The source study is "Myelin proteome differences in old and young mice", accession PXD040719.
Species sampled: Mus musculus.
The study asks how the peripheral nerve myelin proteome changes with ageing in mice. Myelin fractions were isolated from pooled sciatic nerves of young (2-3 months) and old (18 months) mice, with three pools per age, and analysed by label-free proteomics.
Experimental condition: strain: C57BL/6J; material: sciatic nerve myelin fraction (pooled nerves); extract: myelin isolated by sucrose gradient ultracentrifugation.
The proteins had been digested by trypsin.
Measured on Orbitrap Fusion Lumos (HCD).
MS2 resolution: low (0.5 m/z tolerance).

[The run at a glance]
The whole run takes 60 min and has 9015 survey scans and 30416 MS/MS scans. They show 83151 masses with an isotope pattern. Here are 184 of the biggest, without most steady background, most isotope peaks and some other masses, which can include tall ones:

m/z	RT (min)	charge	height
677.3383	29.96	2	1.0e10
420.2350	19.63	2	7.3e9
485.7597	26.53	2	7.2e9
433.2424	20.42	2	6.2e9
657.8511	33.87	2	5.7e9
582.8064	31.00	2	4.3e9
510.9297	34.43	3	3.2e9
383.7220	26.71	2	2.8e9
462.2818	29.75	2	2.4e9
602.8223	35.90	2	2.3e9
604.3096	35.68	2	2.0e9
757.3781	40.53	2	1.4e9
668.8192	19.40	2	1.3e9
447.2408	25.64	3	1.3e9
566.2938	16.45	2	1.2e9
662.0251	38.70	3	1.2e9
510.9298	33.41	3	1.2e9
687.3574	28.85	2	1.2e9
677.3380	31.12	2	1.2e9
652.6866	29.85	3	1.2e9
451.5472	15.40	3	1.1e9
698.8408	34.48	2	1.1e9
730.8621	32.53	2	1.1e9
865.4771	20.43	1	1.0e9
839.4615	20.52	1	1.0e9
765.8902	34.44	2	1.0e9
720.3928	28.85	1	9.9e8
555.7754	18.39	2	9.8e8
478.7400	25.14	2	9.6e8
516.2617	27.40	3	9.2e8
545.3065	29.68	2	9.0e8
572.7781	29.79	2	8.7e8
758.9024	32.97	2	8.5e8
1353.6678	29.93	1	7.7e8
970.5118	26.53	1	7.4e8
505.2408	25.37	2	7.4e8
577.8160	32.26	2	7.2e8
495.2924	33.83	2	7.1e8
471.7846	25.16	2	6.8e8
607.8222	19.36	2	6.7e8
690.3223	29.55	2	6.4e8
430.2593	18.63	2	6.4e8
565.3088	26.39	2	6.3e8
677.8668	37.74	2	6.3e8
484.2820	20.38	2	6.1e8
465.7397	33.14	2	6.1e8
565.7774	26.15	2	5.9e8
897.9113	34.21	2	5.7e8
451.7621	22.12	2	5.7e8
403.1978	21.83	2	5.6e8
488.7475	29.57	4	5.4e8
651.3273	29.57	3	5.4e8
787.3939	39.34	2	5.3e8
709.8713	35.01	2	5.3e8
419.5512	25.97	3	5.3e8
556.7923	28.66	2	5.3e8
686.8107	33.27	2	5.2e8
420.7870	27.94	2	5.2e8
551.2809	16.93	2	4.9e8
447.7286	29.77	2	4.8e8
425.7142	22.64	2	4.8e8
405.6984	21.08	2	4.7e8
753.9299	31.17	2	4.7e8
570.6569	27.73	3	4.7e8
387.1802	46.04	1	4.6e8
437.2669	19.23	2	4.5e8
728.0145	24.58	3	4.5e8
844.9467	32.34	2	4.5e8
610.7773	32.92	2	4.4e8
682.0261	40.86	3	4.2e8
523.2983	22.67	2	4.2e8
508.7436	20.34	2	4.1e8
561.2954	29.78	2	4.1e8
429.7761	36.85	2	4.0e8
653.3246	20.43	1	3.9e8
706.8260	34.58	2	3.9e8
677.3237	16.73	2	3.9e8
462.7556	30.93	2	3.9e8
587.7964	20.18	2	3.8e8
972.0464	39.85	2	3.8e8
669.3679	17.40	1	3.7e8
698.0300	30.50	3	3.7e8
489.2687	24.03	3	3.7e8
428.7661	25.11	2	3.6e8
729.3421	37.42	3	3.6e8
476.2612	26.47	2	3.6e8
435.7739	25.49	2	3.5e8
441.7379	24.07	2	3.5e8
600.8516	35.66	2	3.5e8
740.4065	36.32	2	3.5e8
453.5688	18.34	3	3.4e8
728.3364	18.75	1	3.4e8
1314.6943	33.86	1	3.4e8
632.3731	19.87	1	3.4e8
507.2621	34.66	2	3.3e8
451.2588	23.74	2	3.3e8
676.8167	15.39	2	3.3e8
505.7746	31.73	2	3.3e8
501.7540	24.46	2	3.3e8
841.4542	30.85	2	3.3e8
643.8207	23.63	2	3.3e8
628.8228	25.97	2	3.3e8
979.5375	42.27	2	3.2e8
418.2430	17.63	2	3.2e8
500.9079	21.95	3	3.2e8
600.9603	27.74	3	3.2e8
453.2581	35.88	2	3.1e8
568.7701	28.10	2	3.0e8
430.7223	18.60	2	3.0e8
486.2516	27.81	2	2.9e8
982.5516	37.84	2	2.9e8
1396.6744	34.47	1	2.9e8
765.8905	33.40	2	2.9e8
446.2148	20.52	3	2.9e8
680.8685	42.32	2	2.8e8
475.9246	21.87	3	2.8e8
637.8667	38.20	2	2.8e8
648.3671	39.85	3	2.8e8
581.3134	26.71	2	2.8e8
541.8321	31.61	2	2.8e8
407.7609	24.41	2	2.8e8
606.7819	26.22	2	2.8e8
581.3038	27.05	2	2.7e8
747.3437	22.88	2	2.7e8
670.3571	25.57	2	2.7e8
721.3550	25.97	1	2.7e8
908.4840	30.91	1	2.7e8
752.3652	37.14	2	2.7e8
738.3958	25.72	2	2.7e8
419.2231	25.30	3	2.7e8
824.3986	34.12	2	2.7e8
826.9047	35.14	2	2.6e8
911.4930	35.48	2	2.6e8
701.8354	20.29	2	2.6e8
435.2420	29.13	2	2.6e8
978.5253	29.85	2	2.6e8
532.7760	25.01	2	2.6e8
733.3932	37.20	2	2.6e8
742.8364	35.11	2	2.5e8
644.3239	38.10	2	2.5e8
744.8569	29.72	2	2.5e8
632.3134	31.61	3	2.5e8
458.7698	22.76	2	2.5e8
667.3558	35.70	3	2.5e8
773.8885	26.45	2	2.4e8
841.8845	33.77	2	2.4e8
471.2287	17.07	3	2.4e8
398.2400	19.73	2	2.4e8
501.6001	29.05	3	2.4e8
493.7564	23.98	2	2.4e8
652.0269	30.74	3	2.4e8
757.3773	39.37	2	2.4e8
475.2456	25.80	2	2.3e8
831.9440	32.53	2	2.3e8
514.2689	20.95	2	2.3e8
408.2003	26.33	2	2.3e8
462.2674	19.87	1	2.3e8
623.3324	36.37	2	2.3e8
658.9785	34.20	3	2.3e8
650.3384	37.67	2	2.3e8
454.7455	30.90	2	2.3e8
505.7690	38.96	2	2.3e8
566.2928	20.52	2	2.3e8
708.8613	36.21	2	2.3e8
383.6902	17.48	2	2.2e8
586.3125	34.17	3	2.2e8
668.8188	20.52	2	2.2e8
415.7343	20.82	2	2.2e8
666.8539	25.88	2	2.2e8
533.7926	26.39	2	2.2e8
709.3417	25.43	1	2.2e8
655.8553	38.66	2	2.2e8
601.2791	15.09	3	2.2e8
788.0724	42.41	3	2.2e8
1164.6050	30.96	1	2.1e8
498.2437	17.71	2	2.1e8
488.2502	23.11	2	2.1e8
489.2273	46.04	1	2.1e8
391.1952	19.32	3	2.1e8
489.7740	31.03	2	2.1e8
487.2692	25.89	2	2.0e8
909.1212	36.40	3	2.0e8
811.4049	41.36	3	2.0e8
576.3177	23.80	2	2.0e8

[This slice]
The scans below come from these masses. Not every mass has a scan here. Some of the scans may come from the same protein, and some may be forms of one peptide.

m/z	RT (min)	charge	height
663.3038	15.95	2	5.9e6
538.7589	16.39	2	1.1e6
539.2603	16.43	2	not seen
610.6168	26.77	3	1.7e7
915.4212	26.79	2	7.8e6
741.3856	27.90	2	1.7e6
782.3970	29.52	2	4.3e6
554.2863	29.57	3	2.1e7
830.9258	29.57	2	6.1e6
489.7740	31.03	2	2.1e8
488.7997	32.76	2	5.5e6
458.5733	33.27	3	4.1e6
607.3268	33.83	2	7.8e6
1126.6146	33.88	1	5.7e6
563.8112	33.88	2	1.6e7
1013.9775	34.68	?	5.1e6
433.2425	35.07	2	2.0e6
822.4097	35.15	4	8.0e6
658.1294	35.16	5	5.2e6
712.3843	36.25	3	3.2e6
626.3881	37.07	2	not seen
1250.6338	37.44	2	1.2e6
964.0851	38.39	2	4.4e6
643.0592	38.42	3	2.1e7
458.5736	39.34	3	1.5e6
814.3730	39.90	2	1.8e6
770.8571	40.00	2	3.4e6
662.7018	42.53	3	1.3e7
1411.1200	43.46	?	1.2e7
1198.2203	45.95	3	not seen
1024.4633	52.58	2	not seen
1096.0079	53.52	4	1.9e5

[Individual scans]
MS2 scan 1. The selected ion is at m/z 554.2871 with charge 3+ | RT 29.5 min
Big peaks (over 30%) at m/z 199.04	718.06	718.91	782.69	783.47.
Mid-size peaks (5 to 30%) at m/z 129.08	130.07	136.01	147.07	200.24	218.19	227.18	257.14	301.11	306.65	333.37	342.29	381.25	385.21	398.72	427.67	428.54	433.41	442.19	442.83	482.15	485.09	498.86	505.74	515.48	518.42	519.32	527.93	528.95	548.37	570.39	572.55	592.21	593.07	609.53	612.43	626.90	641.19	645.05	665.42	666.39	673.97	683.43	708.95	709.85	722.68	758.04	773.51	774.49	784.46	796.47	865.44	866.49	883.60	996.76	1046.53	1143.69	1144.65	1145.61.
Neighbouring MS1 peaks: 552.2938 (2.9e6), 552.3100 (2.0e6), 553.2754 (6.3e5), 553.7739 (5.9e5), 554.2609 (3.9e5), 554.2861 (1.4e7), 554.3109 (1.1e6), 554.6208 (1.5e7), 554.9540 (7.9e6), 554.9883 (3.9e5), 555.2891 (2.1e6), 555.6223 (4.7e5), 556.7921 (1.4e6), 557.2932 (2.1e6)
Fragment matches:
- y1-H2O, 129.08
- y1-NH3, 130.07
- imm Y, 136.01
- y1, 147.07
- a2, 199.04
- y2, 218.19
- b2, 227.18
- b6++, 306.65
- y5++ or b7-H2O++, 333.37
- b7++, 342.29
- y3, 381.25
- b8++, 398.72
- y7++ or b9-H2O++, 433.41
- b9++, 442.19
- b10++, 498.86
- y4, 518.42
- p-H2O+++, 548.37
- b11++, 572.55
- b6, 612.43
- b12++, 641.19
- y5, 665.42
- b7, 683.43
- y13-H2O++, 708.95
- y13++, 718.06
- b13++, 722.68
- b14++, 758.04
- y14++, 782.69
- b8, 796.47
- y7, 865.44
- b9, 883.60
- b11, 1143.69
Peptide call: PEGGRDAISIFHYAK [99%]
From: Myelin protein P0 (Mpz, P27573)

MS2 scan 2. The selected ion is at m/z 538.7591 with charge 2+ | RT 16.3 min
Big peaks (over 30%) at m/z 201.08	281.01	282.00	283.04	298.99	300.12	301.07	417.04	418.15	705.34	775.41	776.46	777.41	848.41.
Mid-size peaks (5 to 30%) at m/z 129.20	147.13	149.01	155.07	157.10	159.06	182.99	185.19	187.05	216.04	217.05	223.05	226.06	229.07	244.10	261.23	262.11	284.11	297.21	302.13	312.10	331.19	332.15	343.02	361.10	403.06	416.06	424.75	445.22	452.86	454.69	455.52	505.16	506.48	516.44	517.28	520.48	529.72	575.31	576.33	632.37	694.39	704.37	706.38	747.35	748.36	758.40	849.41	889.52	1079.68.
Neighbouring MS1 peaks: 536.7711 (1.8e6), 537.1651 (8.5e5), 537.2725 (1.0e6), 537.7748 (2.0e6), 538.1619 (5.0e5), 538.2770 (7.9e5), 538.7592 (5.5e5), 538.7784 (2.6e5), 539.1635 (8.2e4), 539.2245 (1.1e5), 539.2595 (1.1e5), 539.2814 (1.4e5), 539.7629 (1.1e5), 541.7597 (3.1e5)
Fragment matches:
- y1-H2O, 129.20
- y1, 147.13
- a2, 201.08
- y2-H2O, 226.06
- b2, 229.07
- y2, 244.10
- b3-H2O, 312.10
- y3, 331.19
- y8++, 424.75
- b4, 445.22
- y5, 517.28
- p-H2O++, 529.72
- y6, 632.37
- y7, 747.35
- y7 isotope, 748.36
- y8, 848.41
- y8 isotope, 849.41
Peptide call: EVTDDVSSPK [99%]
From: Triadin (Trdn, E9Q9K5)

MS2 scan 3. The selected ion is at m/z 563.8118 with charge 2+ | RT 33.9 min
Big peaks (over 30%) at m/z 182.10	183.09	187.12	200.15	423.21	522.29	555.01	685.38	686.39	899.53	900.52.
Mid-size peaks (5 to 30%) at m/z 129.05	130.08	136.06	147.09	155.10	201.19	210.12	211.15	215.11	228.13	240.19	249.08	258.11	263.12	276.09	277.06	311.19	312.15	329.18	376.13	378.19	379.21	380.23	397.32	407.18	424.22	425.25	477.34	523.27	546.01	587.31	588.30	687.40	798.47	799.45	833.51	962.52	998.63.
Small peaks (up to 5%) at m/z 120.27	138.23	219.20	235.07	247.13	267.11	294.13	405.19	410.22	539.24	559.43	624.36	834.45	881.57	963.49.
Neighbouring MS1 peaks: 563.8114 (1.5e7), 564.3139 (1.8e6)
Fragment matches:
- y1-H2O, 129.05
- imm Y, 136.06
- y1, 147.09
- a2, 200.15
- b2-H2O, 210.12
- b2, 228.13
- y2-H2O, 258.11
- y2, 276.09
- b3-H2O, 311.19
- b3-NH3, 312.15
- b3, 329.18
- y3-H2O, 405.19
- y3, 423.21
- y4, 522.29
- y4 isotope, 523.27
- p-H2O++, 555.01
- b5-H2O, 587.31
- y5, 685.38
- y6, 798.47
- y6 isotope, 799.45
- b7-H2O, 833.51
- y7-H2O, 881.57
- y7, 899.53
- y7 isotope, 900.52
- b8-H2O, 962.52
- y8, 998.63
Peptide call: QVTLYVFEK [99%]
From: Myelin protein P0 (Mpz, P27573)

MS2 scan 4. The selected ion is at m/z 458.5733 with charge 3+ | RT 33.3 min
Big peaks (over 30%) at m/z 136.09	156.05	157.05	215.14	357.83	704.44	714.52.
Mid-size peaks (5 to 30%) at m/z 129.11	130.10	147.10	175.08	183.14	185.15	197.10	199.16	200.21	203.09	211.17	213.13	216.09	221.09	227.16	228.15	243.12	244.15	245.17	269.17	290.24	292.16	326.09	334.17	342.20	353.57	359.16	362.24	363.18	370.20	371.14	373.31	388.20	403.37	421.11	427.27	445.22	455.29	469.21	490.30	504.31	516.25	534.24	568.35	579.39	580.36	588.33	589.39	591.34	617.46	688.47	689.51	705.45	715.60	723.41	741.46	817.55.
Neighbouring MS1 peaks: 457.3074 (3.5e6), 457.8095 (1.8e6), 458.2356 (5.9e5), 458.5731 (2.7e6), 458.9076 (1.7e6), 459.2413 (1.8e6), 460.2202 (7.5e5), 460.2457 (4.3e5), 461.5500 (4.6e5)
Fragment matches:
- imm Y, 136.09
- y1, 156.05
- a2, 215.14
- b2, 243.12
- y2, 269.17
- y3, 370.20
- b3-H2O, 388.20
- b4-H2O, 445.22
- y4, 469.21
- b5-H2O, 516.25
- b5, 534.24
- y7, 741.46
Peptide call: EIYGAVGSQVTLH [99%]
From: Myelin protein P0 (Mpz, P27573)

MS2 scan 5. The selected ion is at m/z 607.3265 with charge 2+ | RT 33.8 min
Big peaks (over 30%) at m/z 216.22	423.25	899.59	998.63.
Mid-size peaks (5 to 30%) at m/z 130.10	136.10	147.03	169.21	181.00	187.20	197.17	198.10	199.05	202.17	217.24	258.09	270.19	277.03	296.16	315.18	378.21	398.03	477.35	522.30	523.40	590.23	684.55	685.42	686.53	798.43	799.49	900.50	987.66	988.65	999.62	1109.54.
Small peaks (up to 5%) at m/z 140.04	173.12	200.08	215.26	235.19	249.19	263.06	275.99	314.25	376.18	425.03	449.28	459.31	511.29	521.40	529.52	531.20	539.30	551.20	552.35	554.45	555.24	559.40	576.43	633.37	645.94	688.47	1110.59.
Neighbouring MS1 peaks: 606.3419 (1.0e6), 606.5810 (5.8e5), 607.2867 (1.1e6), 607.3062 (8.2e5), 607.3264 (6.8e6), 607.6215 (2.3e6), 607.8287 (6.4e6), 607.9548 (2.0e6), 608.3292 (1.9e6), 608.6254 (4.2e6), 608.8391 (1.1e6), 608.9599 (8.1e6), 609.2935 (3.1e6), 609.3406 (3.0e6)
Compared with scan 3, the neutral mass is about 87.03 Da heavier. Shared peaks include scan 3's y1, y3, y4, y5, y6, y7 and y8. Shifted by that mass: scan 3's b2 to 315.18 (b3 here).
Fragment matches:
- y1-NH3, 130.10
- imm Y, 136.10
- y1, 147.03
- b2-NH3, 199.05
- b2, 216.22
- b3, 315.18
- y3, 423.25
- b5-H2O, 511.29
- y4, 522.30
- y5, 685.42
- y5 isotope, 686.53
- y6, 798.43
- y6 isotope, 799.49
- y7, 899.59
- y7 isotope, 900.50
- y8, 998.63
- y8 isotope, 999.62
- y9-NH3, 1109.54
- y9-NH3 isotope, 1110.59
Peptide call: SQVTLYVFEK [99%]
From: Myelin protein P0 (Mpz, P27573)

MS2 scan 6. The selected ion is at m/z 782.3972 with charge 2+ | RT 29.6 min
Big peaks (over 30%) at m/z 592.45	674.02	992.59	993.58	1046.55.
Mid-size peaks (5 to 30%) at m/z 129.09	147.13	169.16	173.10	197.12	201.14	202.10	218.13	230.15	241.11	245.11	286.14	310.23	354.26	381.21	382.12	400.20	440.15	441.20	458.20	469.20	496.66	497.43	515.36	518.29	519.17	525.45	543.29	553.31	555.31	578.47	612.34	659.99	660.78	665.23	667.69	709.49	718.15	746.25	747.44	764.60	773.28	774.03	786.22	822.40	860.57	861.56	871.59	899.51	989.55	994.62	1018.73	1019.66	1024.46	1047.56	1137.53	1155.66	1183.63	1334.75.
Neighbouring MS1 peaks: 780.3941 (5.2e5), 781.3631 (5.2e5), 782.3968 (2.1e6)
Against scan 1, the neutral mass is about 97.06 Da lighter. Recurring here: scan 1's y1, y2, y3, y4, y5 and y13++. Shifted by that mass, divided by the ion's charge: scan 1's b6 to 515.36 (b5 here), b11 to 1046.55 (b10 here), b12++ to 592.45 (b11++ here), b13++ to 674.02 (b12++ here).
Fragment matches:
- y1-H2O, 129.09
- y1, 147.13
- b2-H2O, 169.16
- y2-NH3, 201.14
- y2, 218.13
- y3, 381.21
- b4, 400.20
- b5, 515.36
- y4, 518.29
- y9++, 525.45
- b11++, 592.45
- y5, 665.23
- b12++, 674.02
- y13++, 718.15
- p-H2O++, 773.28
- b9, 899.51
- b10, 1046.55
- b10 isotope, 1047.56
- a11, 1155.66
- b11, 1183.63
Peptide call: EGGRDAISIFHYAK [99%]
From: Myelin protein P0 (Mpz, P27573)

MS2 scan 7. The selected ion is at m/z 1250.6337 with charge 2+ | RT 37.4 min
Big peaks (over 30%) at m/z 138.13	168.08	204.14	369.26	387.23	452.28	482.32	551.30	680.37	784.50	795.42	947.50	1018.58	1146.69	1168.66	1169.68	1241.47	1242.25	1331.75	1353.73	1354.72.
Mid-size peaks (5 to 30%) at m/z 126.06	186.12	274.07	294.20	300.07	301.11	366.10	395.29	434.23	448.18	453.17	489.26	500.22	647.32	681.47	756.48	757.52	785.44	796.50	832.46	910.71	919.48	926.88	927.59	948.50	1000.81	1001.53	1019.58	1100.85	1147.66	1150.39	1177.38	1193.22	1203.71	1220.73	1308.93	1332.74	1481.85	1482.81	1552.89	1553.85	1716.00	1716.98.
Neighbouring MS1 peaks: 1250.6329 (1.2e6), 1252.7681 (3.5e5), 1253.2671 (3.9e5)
Fragment matches:
- y2, 294.20
- b3, 300.07
- b4-H2O, 369.26
- b4, 387.23
- y3, 395.29
- y4-H2O, 434.23
- y4, 452.28
- y4 isotope, 453.17
- b5-H2O, 482.32
- b5, 500.22
- y5, 551.30
- b6, 647.32
- y6, 680.37
- y6 isotope, 681.47
- a7, 756.48
- b7, 784.50
- b7 isotope, 785.44
- y7, 795.42
- y7 isotope, 796.50
- b16++, 910.71
- a8, 919.48
- b8, 947.50
- b8 isotope, 948.50
- y17++, 1000.81
- b9-NH3, 1001.53
- b9, 1018.58
- b9 isotope, 1019.58
- y19++, 1100.85
- b10, 1146.69
- b10 isotope, 1147.66
- y10, 1168.66
- y10 isotope, 1169.68
- b21++, 1177.38
- b11, 1203.71
- p-H2O++, 1241.47
- b12, 1331.75
- b12 isotope, 1332.74
- y12, 1353.73
- y12 isotope, 1354.72
- y13, 1481.85
- y13 isotope, 1482.81
- y14, 1552.89
- y14 isotope, 1553.85
- y15, 1716.00
- y15 isotope, 1716.98
Peptide call: DAISIFHYAKGQPYIDEVGTFK at M+1 [99%]
From: a variant or close relative of Myelin protein P0 (Mpz, P27573)

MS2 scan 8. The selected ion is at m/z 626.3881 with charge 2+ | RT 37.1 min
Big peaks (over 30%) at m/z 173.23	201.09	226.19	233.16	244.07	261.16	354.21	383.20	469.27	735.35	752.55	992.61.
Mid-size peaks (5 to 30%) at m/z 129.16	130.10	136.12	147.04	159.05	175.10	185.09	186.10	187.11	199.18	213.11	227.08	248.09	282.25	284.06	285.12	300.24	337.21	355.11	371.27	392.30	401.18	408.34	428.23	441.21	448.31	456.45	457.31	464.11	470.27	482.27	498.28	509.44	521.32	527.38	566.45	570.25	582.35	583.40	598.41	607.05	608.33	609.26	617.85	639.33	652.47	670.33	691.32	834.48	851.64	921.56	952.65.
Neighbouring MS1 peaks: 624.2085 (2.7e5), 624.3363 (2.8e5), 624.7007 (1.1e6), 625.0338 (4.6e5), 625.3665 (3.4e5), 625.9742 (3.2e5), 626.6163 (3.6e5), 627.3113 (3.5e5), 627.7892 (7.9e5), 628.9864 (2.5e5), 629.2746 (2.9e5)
Fragment matches:
- a2, 173.23
- b2, 201.09
- y2-H2O, 226.19
- y2, 244.07
- b3-H2O, 282.25
- b3, 300.24
- y3-H2O, 354.21
- y3-H2O isotope, 355.11
- b4-H2O, 383.20
- b4, 401.18
- y4, 469.27
- y4 isotope, 470.27
- b5-H2O, 482.27
- y5, 582.35
- y6, 639.33
- b7-H2O, 652.47
- b7, 670.33
- y7, 752.55
- y8-NH3, 834.48
- y8, 851.64
- y9, 952.65
Peptide call: SLVTVLGIPQKP [99%]
From: Cell adhesion molecule 3 (Cadm3, Q99N28)

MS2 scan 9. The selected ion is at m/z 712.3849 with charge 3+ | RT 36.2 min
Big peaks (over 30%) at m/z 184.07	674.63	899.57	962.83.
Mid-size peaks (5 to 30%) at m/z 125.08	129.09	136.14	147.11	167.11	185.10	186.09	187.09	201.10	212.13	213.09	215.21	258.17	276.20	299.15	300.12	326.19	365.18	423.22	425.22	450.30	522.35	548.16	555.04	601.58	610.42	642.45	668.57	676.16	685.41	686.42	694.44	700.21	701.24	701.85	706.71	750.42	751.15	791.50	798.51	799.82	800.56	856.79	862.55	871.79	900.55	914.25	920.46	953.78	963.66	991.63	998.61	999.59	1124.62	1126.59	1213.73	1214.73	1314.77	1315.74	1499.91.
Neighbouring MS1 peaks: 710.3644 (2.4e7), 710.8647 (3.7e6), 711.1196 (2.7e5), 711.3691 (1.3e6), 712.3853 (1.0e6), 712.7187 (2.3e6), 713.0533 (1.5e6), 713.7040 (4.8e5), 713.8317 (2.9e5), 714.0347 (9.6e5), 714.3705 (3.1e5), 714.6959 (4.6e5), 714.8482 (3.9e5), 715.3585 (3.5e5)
Relative to scan 5, this peptide measures about 921.49 Da heavier. The peaks in common include that scan's y1, y3, y4, y5, y6, y7 and y8.
Fragment matches:
- y1-H2O, 129.09
- imm Y, 136.14
- y1, 147.11
- a2, 184.07
- b2, 212.13
- y2-H2O, 258.17
- y2, 276.20
- y3, 423.22
- y7++, 450.30
- y4, 522.35
- y9-H2O++, 555.04
- y17+++, 642.45
- y18+++, 674.63
- y5, 685.41
- y5 isotope, 686.42
- p-H2O+++, 706.71
- y13++, 750.42
- y6, 798.51
- y14++, 799.82
- y15++ or b16++, 856.79
- y7, 899.57
- y7 isotope, 900.55
- y16++, 914.25
- y17-H2O++, 953.78
- y17++, 962.83
- b10-H2O, 991.63
- y8, 998.61
- y8 isotope, 999.59
- y9, 1126.59
- y10, 1213.73
- y10 isotope, 1214.73
- y11, 1314.77
- y11 isotope, 1315.74
- y13, 1499.91
Peptide call: NPPDIVGKTSQVTLYVFEK [99%]
From: Myelin protein P0 (Mpz, P27573)

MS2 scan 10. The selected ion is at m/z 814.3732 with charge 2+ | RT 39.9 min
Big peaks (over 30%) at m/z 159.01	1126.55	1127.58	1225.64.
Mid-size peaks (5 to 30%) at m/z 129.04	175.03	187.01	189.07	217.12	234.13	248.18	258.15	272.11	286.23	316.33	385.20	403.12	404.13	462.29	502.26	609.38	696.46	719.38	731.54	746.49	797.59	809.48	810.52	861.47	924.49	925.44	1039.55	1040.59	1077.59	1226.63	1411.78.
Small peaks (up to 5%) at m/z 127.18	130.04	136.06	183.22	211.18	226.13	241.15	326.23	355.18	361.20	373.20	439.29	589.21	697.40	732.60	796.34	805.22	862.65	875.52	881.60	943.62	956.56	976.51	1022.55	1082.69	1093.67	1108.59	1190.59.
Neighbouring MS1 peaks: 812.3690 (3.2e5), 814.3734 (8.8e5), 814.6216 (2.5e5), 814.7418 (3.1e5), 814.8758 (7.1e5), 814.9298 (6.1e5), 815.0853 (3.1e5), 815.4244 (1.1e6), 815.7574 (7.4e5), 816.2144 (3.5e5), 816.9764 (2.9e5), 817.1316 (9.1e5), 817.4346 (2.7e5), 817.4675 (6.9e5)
Fragment matches:
- imm W, 159.01
- y1, 175.03
- a2, 189.07
- b2, 217.12
- y2, 361.20
- b3-H2O, 385.20
- b3, 403.12
- b3 isotope, 404.13
- y3, 462.29
- b4, 502.26
- b5, 589.21
- y4, 609.38
- y5, 696.46
- y5 isotope, 697.40
- y6, 809.48
- y6 isotope, 810.52
- y7, 924.49
- y7 isotope, 925.44
- y8-NH3, 1022.55
- y8, 1039.55
- y8 isotope, 1040.59
- y9-H2O, 1108.59
- y9, 1126.55
- y9 isotope, 1127.58
- y10, 1225.64
- y10 isotope, 1226.63
- y11, 1411.78
Peptide call: SEWVSDDISFTWR [99%]
From: Myelin protein P0 (Mpz, P27573)

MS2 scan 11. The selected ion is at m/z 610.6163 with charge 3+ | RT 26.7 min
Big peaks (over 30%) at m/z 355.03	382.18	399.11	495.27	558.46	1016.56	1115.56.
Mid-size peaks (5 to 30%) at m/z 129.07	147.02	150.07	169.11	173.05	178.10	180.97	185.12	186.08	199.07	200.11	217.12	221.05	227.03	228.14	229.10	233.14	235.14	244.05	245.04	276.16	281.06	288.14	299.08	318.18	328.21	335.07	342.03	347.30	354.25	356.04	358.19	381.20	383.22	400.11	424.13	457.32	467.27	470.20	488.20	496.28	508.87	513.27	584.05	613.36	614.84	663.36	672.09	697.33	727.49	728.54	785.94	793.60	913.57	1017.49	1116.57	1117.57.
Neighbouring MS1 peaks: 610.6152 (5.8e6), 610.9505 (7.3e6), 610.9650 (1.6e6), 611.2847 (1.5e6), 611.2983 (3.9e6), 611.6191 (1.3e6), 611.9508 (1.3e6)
Fragment matches:
- y1-H2O, 129.07
- y1, 147.02
- a2, 217.12
- b2-H2O, 227.03
- b2, 245.04
- b3-H2O, 342.03
- y3, 347.30
- b4-H2O or b8-H2O++, 399.11
- y8++, 457.32
- b5-H2O, 470.20
- b5, 488.20
- y9++, 508.87
- y10++, 558.46
- y5, 613.36
- y11++, 614.84
- y12++, 672.09
- b7-H2O, 697.33
- y6, 727.49
- y6 isotope, 728.54
- b15++, 785.94
- y15++, 793.60
- y8, 913.57
- y9, 1016.56
- y9 isotope, 1017.49
- y10, 1115.56
Peptide call: EDDGANIVCSVNHESLK [99%]
From: Cell adhesion molecule 3 (Cadm3, Q99N28)

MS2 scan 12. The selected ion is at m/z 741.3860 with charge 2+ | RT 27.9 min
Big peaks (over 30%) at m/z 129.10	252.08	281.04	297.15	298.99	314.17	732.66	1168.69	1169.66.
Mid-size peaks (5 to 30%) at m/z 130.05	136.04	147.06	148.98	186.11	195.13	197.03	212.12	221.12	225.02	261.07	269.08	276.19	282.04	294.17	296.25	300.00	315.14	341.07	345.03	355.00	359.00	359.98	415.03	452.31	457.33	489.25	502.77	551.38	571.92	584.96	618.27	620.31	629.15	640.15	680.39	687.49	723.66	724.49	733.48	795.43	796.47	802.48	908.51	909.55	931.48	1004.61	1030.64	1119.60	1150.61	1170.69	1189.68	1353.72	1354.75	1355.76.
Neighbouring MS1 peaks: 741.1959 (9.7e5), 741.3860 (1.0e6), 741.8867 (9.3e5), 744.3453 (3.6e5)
Fragment matches:
- y1-H2O, 129.10
- imm Y, 136.04
- y1, 147.06
- b2, 186.11
- y2-H2O, 276.19
- y2, 294.17
- b3-H2O, 296.25
- b3-NH3, 297.15
- b3, 314.17
- y4, 452.31
- y5, 551.38
- y10++, 584.96
- y6, 680.39
- b6, 687.49
- p-H2O++, 732.66
- y7, 795.43
- y7 isotope, 796.47
- b7, 802.48
- y8, 908.51
- b8, 931.48
- b9, 1030.64
- y10-H2O, 1150.61
- y10, 1168.69
- y10 isotope, 1169.66
- y12, 1353.72
- y12 isotope, 1354.75
Peptide call: KGQPYIDEVGTFK [99%]
From: a variant or close relative of Myelin protein P0 (Mpz, P27573)

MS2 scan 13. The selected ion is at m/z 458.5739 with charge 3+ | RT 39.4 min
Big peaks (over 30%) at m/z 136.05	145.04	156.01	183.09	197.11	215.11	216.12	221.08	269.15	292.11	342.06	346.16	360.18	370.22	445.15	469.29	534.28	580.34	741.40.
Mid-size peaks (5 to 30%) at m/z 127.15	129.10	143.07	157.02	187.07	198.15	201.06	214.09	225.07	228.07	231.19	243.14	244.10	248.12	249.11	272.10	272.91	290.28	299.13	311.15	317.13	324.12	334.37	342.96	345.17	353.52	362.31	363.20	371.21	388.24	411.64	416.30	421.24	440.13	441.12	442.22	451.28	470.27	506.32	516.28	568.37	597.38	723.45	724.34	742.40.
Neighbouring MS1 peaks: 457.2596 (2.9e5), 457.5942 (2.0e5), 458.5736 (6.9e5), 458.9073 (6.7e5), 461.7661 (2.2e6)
The same precursor as scan 4, but 6 min later. The peaks in common include that scan's b2, b5, y1, y2, y3, y4 and y7.
Fragment matches:
- imm Y, 136.05
- y1, 156.01
- a2, 215.11
- b2, 243.14
- y2, 269.15
- b6++, 317.13
- b7++, 346.16
- y3, 370.22
- b3-H2O, 388.24
- y4-H2O, 451.28
- y4, 469.29
- y4 isotope, 470.27
- a5, 506.32
- b5-H2O, 516.28
- b5, 534.28
- y5, 597.38
- y7, 741.40
- y7 isotope, 742.40
Peptide call: EIYGAVGSQVTLH [99%]
From: Myelin protein P0 (Mpz, P27573)

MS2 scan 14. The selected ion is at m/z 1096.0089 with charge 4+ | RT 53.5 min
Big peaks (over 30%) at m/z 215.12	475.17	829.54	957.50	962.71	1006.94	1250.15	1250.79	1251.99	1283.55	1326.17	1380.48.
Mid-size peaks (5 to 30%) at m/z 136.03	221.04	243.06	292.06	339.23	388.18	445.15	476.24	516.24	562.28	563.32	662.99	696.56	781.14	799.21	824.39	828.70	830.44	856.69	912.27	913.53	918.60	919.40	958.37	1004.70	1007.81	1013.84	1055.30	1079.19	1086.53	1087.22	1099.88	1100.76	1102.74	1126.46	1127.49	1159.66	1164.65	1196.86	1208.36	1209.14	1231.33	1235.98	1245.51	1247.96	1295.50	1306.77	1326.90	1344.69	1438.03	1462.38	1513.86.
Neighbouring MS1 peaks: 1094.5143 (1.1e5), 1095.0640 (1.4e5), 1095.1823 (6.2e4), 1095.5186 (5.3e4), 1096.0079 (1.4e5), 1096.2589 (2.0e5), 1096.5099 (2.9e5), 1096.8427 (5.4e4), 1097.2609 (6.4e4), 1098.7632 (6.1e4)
Fragment matches:
- imm Y, 136.03
- a2, 215.12
- b2, 243.06
- b3-H2O, 388.18
- b4-H2O, 445.15
- b5-H2O, 516.24
- y13++, 799.21
- y14++, 856.69
- y16++, 957.50
- y8, 962.71
- b10, 1004.70
- y17++, 1006.94
- y28+++, 1126.46
- y19++, 1164.65
- y20++, 1208.36
- y32+++, 1250.15
- y34+++, 1306.77
- y22++, 1344.69
Peptide call: EIYGAVGSQVTLHCSFWSSEWVSDDISFTWRYQPEGGR at M+1 [90%]
From: Myelin protein P0 (Mpz, P27573)

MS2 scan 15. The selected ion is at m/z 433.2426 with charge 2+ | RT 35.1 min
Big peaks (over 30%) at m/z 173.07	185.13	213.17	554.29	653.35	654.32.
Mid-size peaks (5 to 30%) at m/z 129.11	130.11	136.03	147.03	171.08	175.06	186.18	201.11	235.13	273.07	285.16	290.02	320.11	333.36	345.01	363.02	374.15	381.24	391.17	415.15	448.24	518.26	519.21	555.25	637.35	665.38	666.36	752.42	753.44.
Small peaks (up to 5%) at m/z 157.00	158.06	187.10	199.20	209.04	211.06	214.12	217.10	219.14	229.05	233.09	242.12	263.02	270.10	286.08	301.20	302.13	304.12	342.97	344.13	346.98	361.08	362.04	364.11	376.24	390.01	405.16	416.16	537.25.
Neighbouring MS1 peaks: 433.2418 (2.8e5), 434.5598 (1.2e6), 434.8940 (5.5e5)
Fragment matches:
- imm Y, 136.03
- y1-NH3, 158.06
- y1, 175.06
- a2, 185.13
- b2, 213.17
- y3-NH3, 374.15
- y3, 391.17
- y4-NH3, 537.25
- y4, 554.29
- y4 isotope, 555.25
- y5, 653.35
- y5 isotope, 654.32
- y6, 752.42
- y6 isotope, 753.44
Peptide call: IVVYTDR [99%]
From: Myelin protein P0 (Mpz, P27573)

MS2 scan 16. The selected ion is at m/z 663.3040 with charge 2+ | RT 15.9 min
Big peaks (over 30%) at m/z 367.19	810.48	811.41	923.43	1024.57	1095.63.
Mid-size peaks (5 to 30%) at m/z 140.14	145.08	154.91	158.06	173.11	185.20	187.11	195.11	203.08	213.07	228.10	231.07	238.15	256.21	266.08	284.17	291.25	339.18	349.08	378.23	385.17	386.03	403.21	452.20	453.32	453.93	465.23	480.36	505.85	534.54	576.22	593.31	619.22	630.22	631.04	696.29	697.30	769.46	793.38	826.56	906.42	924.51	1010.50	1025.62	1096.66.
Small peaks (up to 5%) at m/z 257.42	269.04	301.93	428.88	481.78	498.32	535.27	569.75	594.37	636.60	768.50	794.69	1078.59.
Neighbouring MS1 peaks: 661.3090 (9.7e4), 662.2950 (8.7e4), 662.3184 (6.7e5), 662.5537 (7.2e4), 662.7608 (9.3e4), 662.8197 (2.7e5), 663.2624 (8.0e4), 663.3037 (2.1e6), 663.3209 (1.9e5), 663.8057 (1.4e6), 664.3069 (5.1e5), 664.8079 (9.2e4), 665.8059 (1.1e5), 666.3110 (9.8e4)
Fragment matches:
- a2, 203.08
- b2-H2O, 213.07
- b2, 231.07
- b3-H2O, 284.17
- y3, 291.25
- y4, 378.23
- b4-H2O, 385.17
- b4-H2O isotope, 386.03
- b4, 403.21
- y9-H2O++, 453.32
- y5, 465.23
- b5-H2O, 498.32
- y6-NH3, 576.22
- y6, 593.31
- y6 isotope, 594.37
- b6, 630.22
- y7, 696.29
- y7 isotope, 697.30
- y8-NH3, 793.38
- y8, 810.48
- y8 isotope, 811.41
- y9-NH3, 906.42
- y9, 923.43
- y9 isotope, 924.51
- y10, 1024.57
- y10 isotope, 1025.62
- y11-NH3, 1078.59
- y11, 1095.63
- y11 isotope, 1096.66
Peptide call: ETATLNCQSSGSK [99%]
From: Cell adhesion molecule 3 (Cadm3, Q99N28)

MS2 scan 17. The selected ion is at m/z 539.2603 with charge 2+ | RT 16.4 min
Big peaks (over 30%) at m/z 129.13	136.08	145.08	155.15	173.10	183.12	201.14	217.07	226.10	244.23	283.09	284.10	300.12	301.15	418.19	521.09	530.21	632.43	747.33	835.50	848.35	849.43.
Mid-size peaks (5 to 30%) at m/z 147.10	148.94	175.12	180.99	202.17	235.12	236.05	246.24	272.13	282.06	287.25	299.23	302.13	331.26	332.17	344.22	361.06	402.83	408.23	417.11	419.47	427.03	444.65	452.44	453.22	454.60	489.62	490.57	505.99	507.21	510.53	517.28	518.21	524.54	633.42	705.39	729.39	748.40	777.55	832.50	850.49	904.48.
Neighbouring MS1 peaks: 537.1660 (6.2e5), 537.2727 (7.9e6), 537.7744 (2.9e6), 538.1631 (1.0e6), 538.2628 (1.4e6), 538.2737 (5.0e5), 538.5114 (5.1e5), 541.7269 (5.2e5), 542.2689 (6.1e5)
Fragment matches:
- y1-H2O, 129.13
- y1, 147.10
- a2, 201.14
- y2-H2O, 226.10
- y2, 244.23
- y3, 331.26
- a4, 417.11
- y4, 418.19
- y5, 517.28
- y6, 632.43
- y7, 747.33
- y7 isotope, 748.40
- y8, 848.35
- y8 isotope, 849.43
Peptide call: EVTDDVSSPK at M+1 [99%]
From: Triadin (Trdn, E9Q9K5)

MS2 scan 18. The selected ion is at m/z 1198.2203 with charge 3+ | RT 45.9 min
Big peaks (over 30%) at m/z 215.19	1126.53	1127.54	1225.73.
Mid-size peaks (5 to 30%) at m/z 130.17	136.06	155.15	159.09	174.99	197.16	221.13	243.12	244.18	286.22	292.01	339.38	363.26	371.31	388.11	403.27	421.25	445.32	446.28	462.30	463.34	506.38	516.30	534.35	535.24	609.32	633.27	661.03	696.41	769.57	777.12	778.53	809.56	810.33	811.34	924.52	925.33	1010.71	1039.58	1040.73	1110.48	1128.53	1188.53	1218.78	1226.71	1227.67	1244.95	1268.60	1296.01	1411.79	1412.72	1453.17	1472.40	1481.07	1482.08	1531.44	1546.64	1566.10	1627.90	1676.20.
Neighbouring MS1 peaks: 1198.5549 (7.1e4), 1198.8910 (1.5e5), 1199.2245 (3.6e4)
Compared with scan 10, the neutral mass is about 1964.91 Da heavier. Recurring here: scan 10's y4, y5, y6, y7, y8, y9, y10 and y11.
Fragment matches:
- imm Y, 136.06
- imm W, 159.09
- a2, 215.19
- b2, 243.12
- b4-H2O or y3-NH3, 445.32
- y3, 462.30
- a5, 506.38
- b5-H2O, 516.30
- b5, 534.35
- y4, 609.32
- b6, 633.27
- y5, 696.41
- y6, 809.56
- y7, 924.52
- y8, 1039.58
- y9, 1126.53
- y9 isotope, 1127.54
- b12, 1218.78
- y10, 1225.73
- y10 isotope, 1226.71
- y20++, 1244.95
- b23-H2O++, 1268.60
- y11, 1411.79
- y11 isotope, 1412.72
- y25++, 1481.07
- y27++ or b28++, 1566.10
- y13, 1627.90
- y29++, 1676.20
Peptide call: EIYGAVGSQVTLHCSFWSSEWVSDDISFTWR [99%]
From: Myelin protein P0 (Mpz, P27573)

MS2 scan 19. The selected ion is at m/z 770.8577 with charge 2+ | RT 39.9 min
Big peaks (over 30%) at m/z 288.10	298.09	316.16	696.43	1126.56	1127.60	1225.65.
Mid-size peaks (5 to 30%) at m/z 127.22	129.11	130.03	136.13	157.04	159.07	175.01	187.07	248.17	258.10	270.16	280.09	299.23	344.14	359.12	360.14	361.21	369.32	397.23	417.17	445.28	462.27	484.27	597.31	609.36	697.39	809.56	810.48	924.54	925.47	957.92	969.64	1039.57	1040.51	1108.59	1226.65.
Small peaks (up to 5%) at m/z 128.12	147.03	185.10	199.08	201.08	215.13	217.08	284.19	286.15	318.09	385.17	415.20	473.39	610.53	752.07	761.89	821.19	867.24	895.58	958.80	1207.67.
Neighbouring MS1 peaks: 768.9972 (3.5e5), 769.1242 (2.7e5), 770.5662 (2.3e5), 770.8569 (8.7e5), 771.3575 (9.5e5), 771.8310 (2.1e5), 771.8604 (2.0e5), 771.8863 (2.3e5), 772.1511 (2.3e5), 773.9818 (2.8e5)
Compared with scan 10, the neutral mass is about 87.03 Da lighter. Shared peaks include scan 10's y3, y4, y5, y6, y7, y8, y9 and y10. Shifted by that mass: that scan's b3 to 316.16 (b2 here), b4 to 415.20 (b3 here).
Fragment matches:
- y1-H2O, 157.04
- imm W, 159.07
- y1, 175.01
- a2, 288.10
- b2-H2O, 298.09
- b2, 316.16
- y2-NH3, 344.14
- y2, 361.21
- b3-H2O, 397.23
- b3, 415.20
- y3-NH3, 445.28
- y3, 462.27
- b4-H2O, 484.27
- y4, 609.36
- y4 isotope, 610.53
- y5, 696.43
- y5 isotope, 697.39
- p-H2O++, 761.89
- y6, 809.56
- y6 isotope, 810.48
- y7, 924.54
- y7 isotope, 925.47
- y8, 1039.57
- y8 isotope, 1040.51
- y9-H2O, 1108.59
- y9, 1126.56
- y9 isotope, 1127.60
- y10-H2O, 1207.67
- y10, 1225.65
- y10 isotope, 1226.65
Peptide call: EWVSDDISFTWR [99%]
From: Myelin protein P0 (Mpz, P27573)

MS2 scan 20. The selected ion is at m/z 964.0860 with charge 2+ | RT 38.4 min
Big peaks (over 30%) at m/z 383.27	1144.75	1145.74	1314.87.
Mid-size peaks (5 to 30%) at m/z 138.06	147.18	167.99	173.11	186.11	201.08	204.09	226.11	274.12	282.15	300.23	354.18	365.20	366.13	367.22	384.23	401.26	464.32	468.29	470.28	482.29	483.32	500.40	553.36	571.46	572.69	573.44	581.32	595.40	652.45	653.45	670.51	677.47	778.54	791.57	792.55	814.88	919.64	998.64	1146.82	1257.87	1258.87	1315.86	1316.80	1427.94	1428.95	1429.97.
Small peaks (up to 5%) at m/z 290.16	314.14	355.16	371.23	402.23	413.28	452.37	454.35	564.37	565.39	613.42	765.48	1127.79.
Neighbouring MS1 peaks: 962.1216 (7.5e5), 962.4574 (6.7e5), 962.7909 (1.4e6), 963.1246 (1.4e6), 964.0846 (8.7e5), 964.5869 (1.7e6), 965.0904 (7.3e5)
Against scan 8, this peptide measures about 675.40 Da heavier. Recurring here: scan 8's b2, b3, b4 and b7. Moved by the same mass: scan 8's y2 to 919.64 (y8 here), y4 to 1144.75 (y10 here), y5 to 1257.87 (y11 here), y6 to 1314.87 (y12 here), y7 to 1427.94 (y13 here).
Fragment matches:
- y1, 147.18
- a2, 173.11
- b2, 201.08
- b3-H2O, 282.15
- b3, 300.23
- y3, 367.22
- b4-H2O, 383.27
- b4-H2O isotope, 384.23
- b4, 401.26
- b4 isotope, 402.23
- y4, 468.29
- b5-H2O, 482.29
- b5, 500.40
- y5-NH3, 564.37
- y5, 581.32
- b6-H2O, 595.40
- b6, 613.42
- b7-H2O, 652.45
- b7, 670.51
- y6-NH3, 677.47
- b8-H2O, 765.48
- y7, 791.57
- y7 isotope, 792.55
- y8, 919.64
- y10-NH3, 1127.79
- y10, 1144.75
- y10 isotope, 1145.74
- y11, 1257.87
- y11 isotope, 1258.87
- y12, 1314.87
- y12 isotope, 1315.86
- y13, 1427.94
- y13 isotope, 1428.95
Peptide call: SLVTVLGIPQKPIITGYK [98%]
From: Cell adhesion molecule 3 (Cadm3, Q99N28)

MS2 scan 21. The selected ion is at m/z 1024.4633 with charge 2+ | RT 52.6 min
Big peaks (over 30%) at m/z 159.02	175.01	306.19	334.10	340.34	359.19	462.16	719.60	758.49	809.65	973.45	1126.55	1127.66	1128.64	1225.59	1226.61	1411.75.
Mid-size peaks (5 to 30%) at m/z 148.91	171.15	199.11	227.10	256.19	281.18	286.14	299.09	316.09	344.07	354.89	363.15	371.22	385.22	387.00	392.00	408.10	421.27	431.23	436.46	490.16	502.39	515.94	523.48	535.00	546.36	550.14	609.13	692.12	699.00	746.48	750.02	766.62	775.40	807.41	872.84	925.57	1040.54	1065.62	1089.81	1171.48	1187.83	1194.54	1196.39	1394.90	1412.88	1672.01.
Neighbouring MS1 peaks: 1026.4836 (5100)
Relative to scan 10, this peptide measures about 420.18 Da heavier. Recurring here: scan 10's y1, y3, y6, y9, y10 and y11.
Fragment matches:
- imm W, 159.02
- y1, 175.01
- a2, 306.19
- b2-H2O, 316.09
- b2, 334.10
- b3, 421.27
- y3, 462.16
- b4-H2O, 490.16
- y4 or a5, 609.13
- y6, 809.65
- y9, 1126.55
- y9 isotope, 1127.66
- y10, 1225.59
- y10 isotope, 1226.61
- y11, 1411.75
- y11 isotope, 1412.88
Peptide call: FWSSEWVSDDISFTWR [99%]
From: Myelin protein P0 (Mpz, P27573)

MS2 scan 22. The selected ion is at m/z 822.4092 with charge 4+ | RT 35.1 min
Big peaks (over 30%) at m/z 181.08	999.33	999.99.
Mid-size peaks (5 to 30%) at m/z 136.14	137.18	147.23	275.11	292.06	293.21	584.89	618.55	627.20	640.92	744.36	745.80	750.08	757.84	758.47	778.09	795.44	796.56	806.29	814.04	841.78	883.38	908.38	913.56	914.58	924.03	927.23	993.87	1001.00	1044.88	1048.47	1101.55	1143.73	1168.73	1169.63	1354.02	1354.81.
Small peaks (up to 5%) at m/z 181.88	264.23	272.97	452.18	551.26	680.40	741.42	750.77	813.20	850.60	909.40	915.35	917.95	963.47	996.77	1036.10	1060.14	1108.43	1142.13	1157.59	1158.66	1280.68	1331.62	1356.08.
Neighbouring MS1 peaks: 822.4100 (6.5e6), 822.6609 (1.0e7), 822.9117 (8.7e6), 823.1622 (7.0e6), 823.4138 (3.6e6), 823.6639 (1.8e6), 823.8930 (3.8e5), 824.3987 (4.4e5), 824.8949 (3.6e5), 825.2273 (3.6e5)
Against scan 12, this peptide measures about 1804.85 Da heavier. Shared peaks include that scan's y1, y5, y6, y7, y8, y10 and y10++.
Fragment matches:
- imm Y, 136.14
- y1, 147.23
- a2, 264.23
- b2-NH3, 275.11
- b2, 292.06
- y5, 551.26
- y10++, 584.89
- y16+++, 618.55
- y6, 680.40
- y13++, 741.42
- y7, 795.44
- y7 isotope, 796.56
- y8, 908.38
- y8 isotope, 909.40
- y16++, 927.23
- y27+++, 999.33
- b19++, 1060.14
- y10, 1168.73
Peptide call: YQPEGGRDAISIFHYAKGQPYIDEVGTFK [99%]
From: a variant or close relative of Myelin protein P0 (Mpz, P27573)

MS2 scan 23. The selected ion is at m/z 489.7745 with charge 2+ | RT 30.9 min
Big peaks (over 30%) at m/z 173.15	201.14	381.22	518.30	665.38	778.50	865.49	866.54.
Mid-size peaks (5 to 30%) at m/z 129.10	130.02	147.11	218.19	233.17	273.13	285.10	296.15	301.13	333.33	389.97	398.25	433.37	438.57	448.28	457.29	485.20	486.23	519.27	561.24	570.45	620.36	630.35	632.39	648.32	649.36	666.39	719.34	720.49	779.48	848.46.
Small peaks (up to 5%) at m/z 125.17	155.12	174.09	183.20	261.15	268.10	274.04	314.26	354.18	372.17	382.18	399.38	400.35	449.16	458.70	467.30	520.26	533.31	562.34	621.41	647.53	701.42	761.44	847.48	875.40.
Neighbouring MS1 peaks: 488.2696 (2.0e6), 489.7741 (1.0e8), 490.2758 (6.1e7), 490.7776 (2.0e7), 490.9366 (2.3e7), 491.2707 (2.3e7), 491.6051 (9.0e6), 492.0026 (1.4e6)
Relative to scan 6, this peptide measures about 585.25 Da lighter. The peaks in common include that scan's y1, y2, y3, y4 and y5. Moved by the same mass: that scan's b9 to 314.26 (b3 here).
Fragment matches:
- y1-H2O, 129.10
- y1, 147.11
- a2, 173.15
- b2-H2O, 183.20
- b2, 201.14
- y2, 218.19
- b3-H2O, 296.15
- b3, 314.26
- y5++, 333.33
- y3, 381.22
- y3 isotope, 382.18
- y6++, 389.97
- y7++, 433.37
- y4, 518.30
- y4 isotope, 519.27
- y5-NH3, 648.32
- y5-NH3 isotope, 649.36
- y5, 665.38
- y5 isotope, 666.39
- y6, 778.50
- y6 isotope, 779.48
- y7-H2O, 847.48
- y7-NH3, 848.46
- y7, 865.49
- y7 isotope, 866.54
Peptide call: ISIFHYAK [99%]
From: Myelin protein P0 (Mpz, P27573)

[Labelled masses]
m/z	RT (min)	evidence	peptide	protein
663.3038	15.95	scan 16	ETATLNCQSSGSK	Cadm3
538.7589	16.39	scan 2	EVTDDVSSPK	Trdn
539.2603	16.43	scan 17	EVTDDVSSPK at M+1	Trdn
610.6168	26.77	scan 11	EDDGANIVCSVNHESLK	Cadm3
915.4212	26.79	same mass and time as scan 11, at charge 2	EDDGANIVCSVNHESLK	Cadm3
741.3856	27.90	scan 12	KGQPYIDEVGTFK	a variant or close relative of Mpz
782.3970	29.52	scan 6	EGGRDAISIFHYAK	Mpz
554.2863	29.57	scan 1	PEGGRDAISIFHYAK	Mpz
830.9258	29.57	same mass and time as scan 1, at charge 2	PEGGRDAISIFHYAK	Mpz
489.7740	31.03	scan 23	ISIFHYAK	Mpz
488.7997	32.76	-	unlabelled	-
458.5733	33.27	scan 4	EIYGAVGSQVTLH	Mpz
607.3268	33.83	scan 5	SQVTLYVFEK	Mpz
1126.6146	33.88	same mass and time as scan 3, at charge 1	QVTLYVFEK	Mpz
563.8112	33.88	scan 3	QVTLYVFEK	Mpz
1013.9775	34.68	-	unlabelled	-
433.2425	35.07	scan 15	IVVYTDR	Mpz
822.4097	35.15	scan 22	YQPEGGRDAISIFHYAKGQPYIDEVGTFK	a variant or close relative of Mpz
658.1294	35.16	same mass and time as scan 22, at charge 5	YQPEGGRDAISIFHYAKGQPYIDEVGTFK	a variant or close relative of Mpz
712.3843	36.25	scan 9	NPPDIVGKTSQVTLYVFEK	Mpz
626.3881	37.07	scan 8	SLVTVLGIPQKP	Cadm3
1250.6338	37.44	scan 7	DAISIFHYAKGQPYIDEVGTFK at M+1	a variant or close relative of Mpz
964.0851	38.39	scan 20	SLVTVLGIPQKPIITGYK	Cadm3
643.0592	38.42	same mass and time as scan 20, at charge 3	SLVTVLGIPQKPIITGYK	Cadm3
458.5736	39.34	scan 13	EIYGAVGSQVTLH	Mpz
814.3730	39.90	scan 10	SEWVSDDISFTWR	Mpz
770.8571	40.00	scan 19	EWVSDDISFTWR	Mpz
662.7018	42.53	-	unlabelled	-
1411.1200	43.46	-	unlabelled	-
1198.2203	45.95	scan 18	EIYGAVGSQVTLHCSFWSSEWVSDDISFTWR	Mpz
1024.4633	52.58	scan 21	FWSSEWVSDDISFTWR	Mpz
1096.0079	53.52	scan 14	EIYGAVGSQVTLHCSFWSSEWVSDDISFTWRYQPEGGR at M+1	Mpz

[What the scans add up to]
- Scans 1, 3, 4, 5, 6, 7, 9, 10, 12, 13, 14, 15, 18, 19, 21, 22 and 23: 16 peptides of Myelin protein P0 (Mpz, P27573) or of its close relatives.
- Scans 8, 11, 16 and 20: 4 peptides of Cell adhesion molecule 3 (Cadm3, Q99N28). These scans cover residues 120-137, 144-156 and 199-215 of its 396 residues.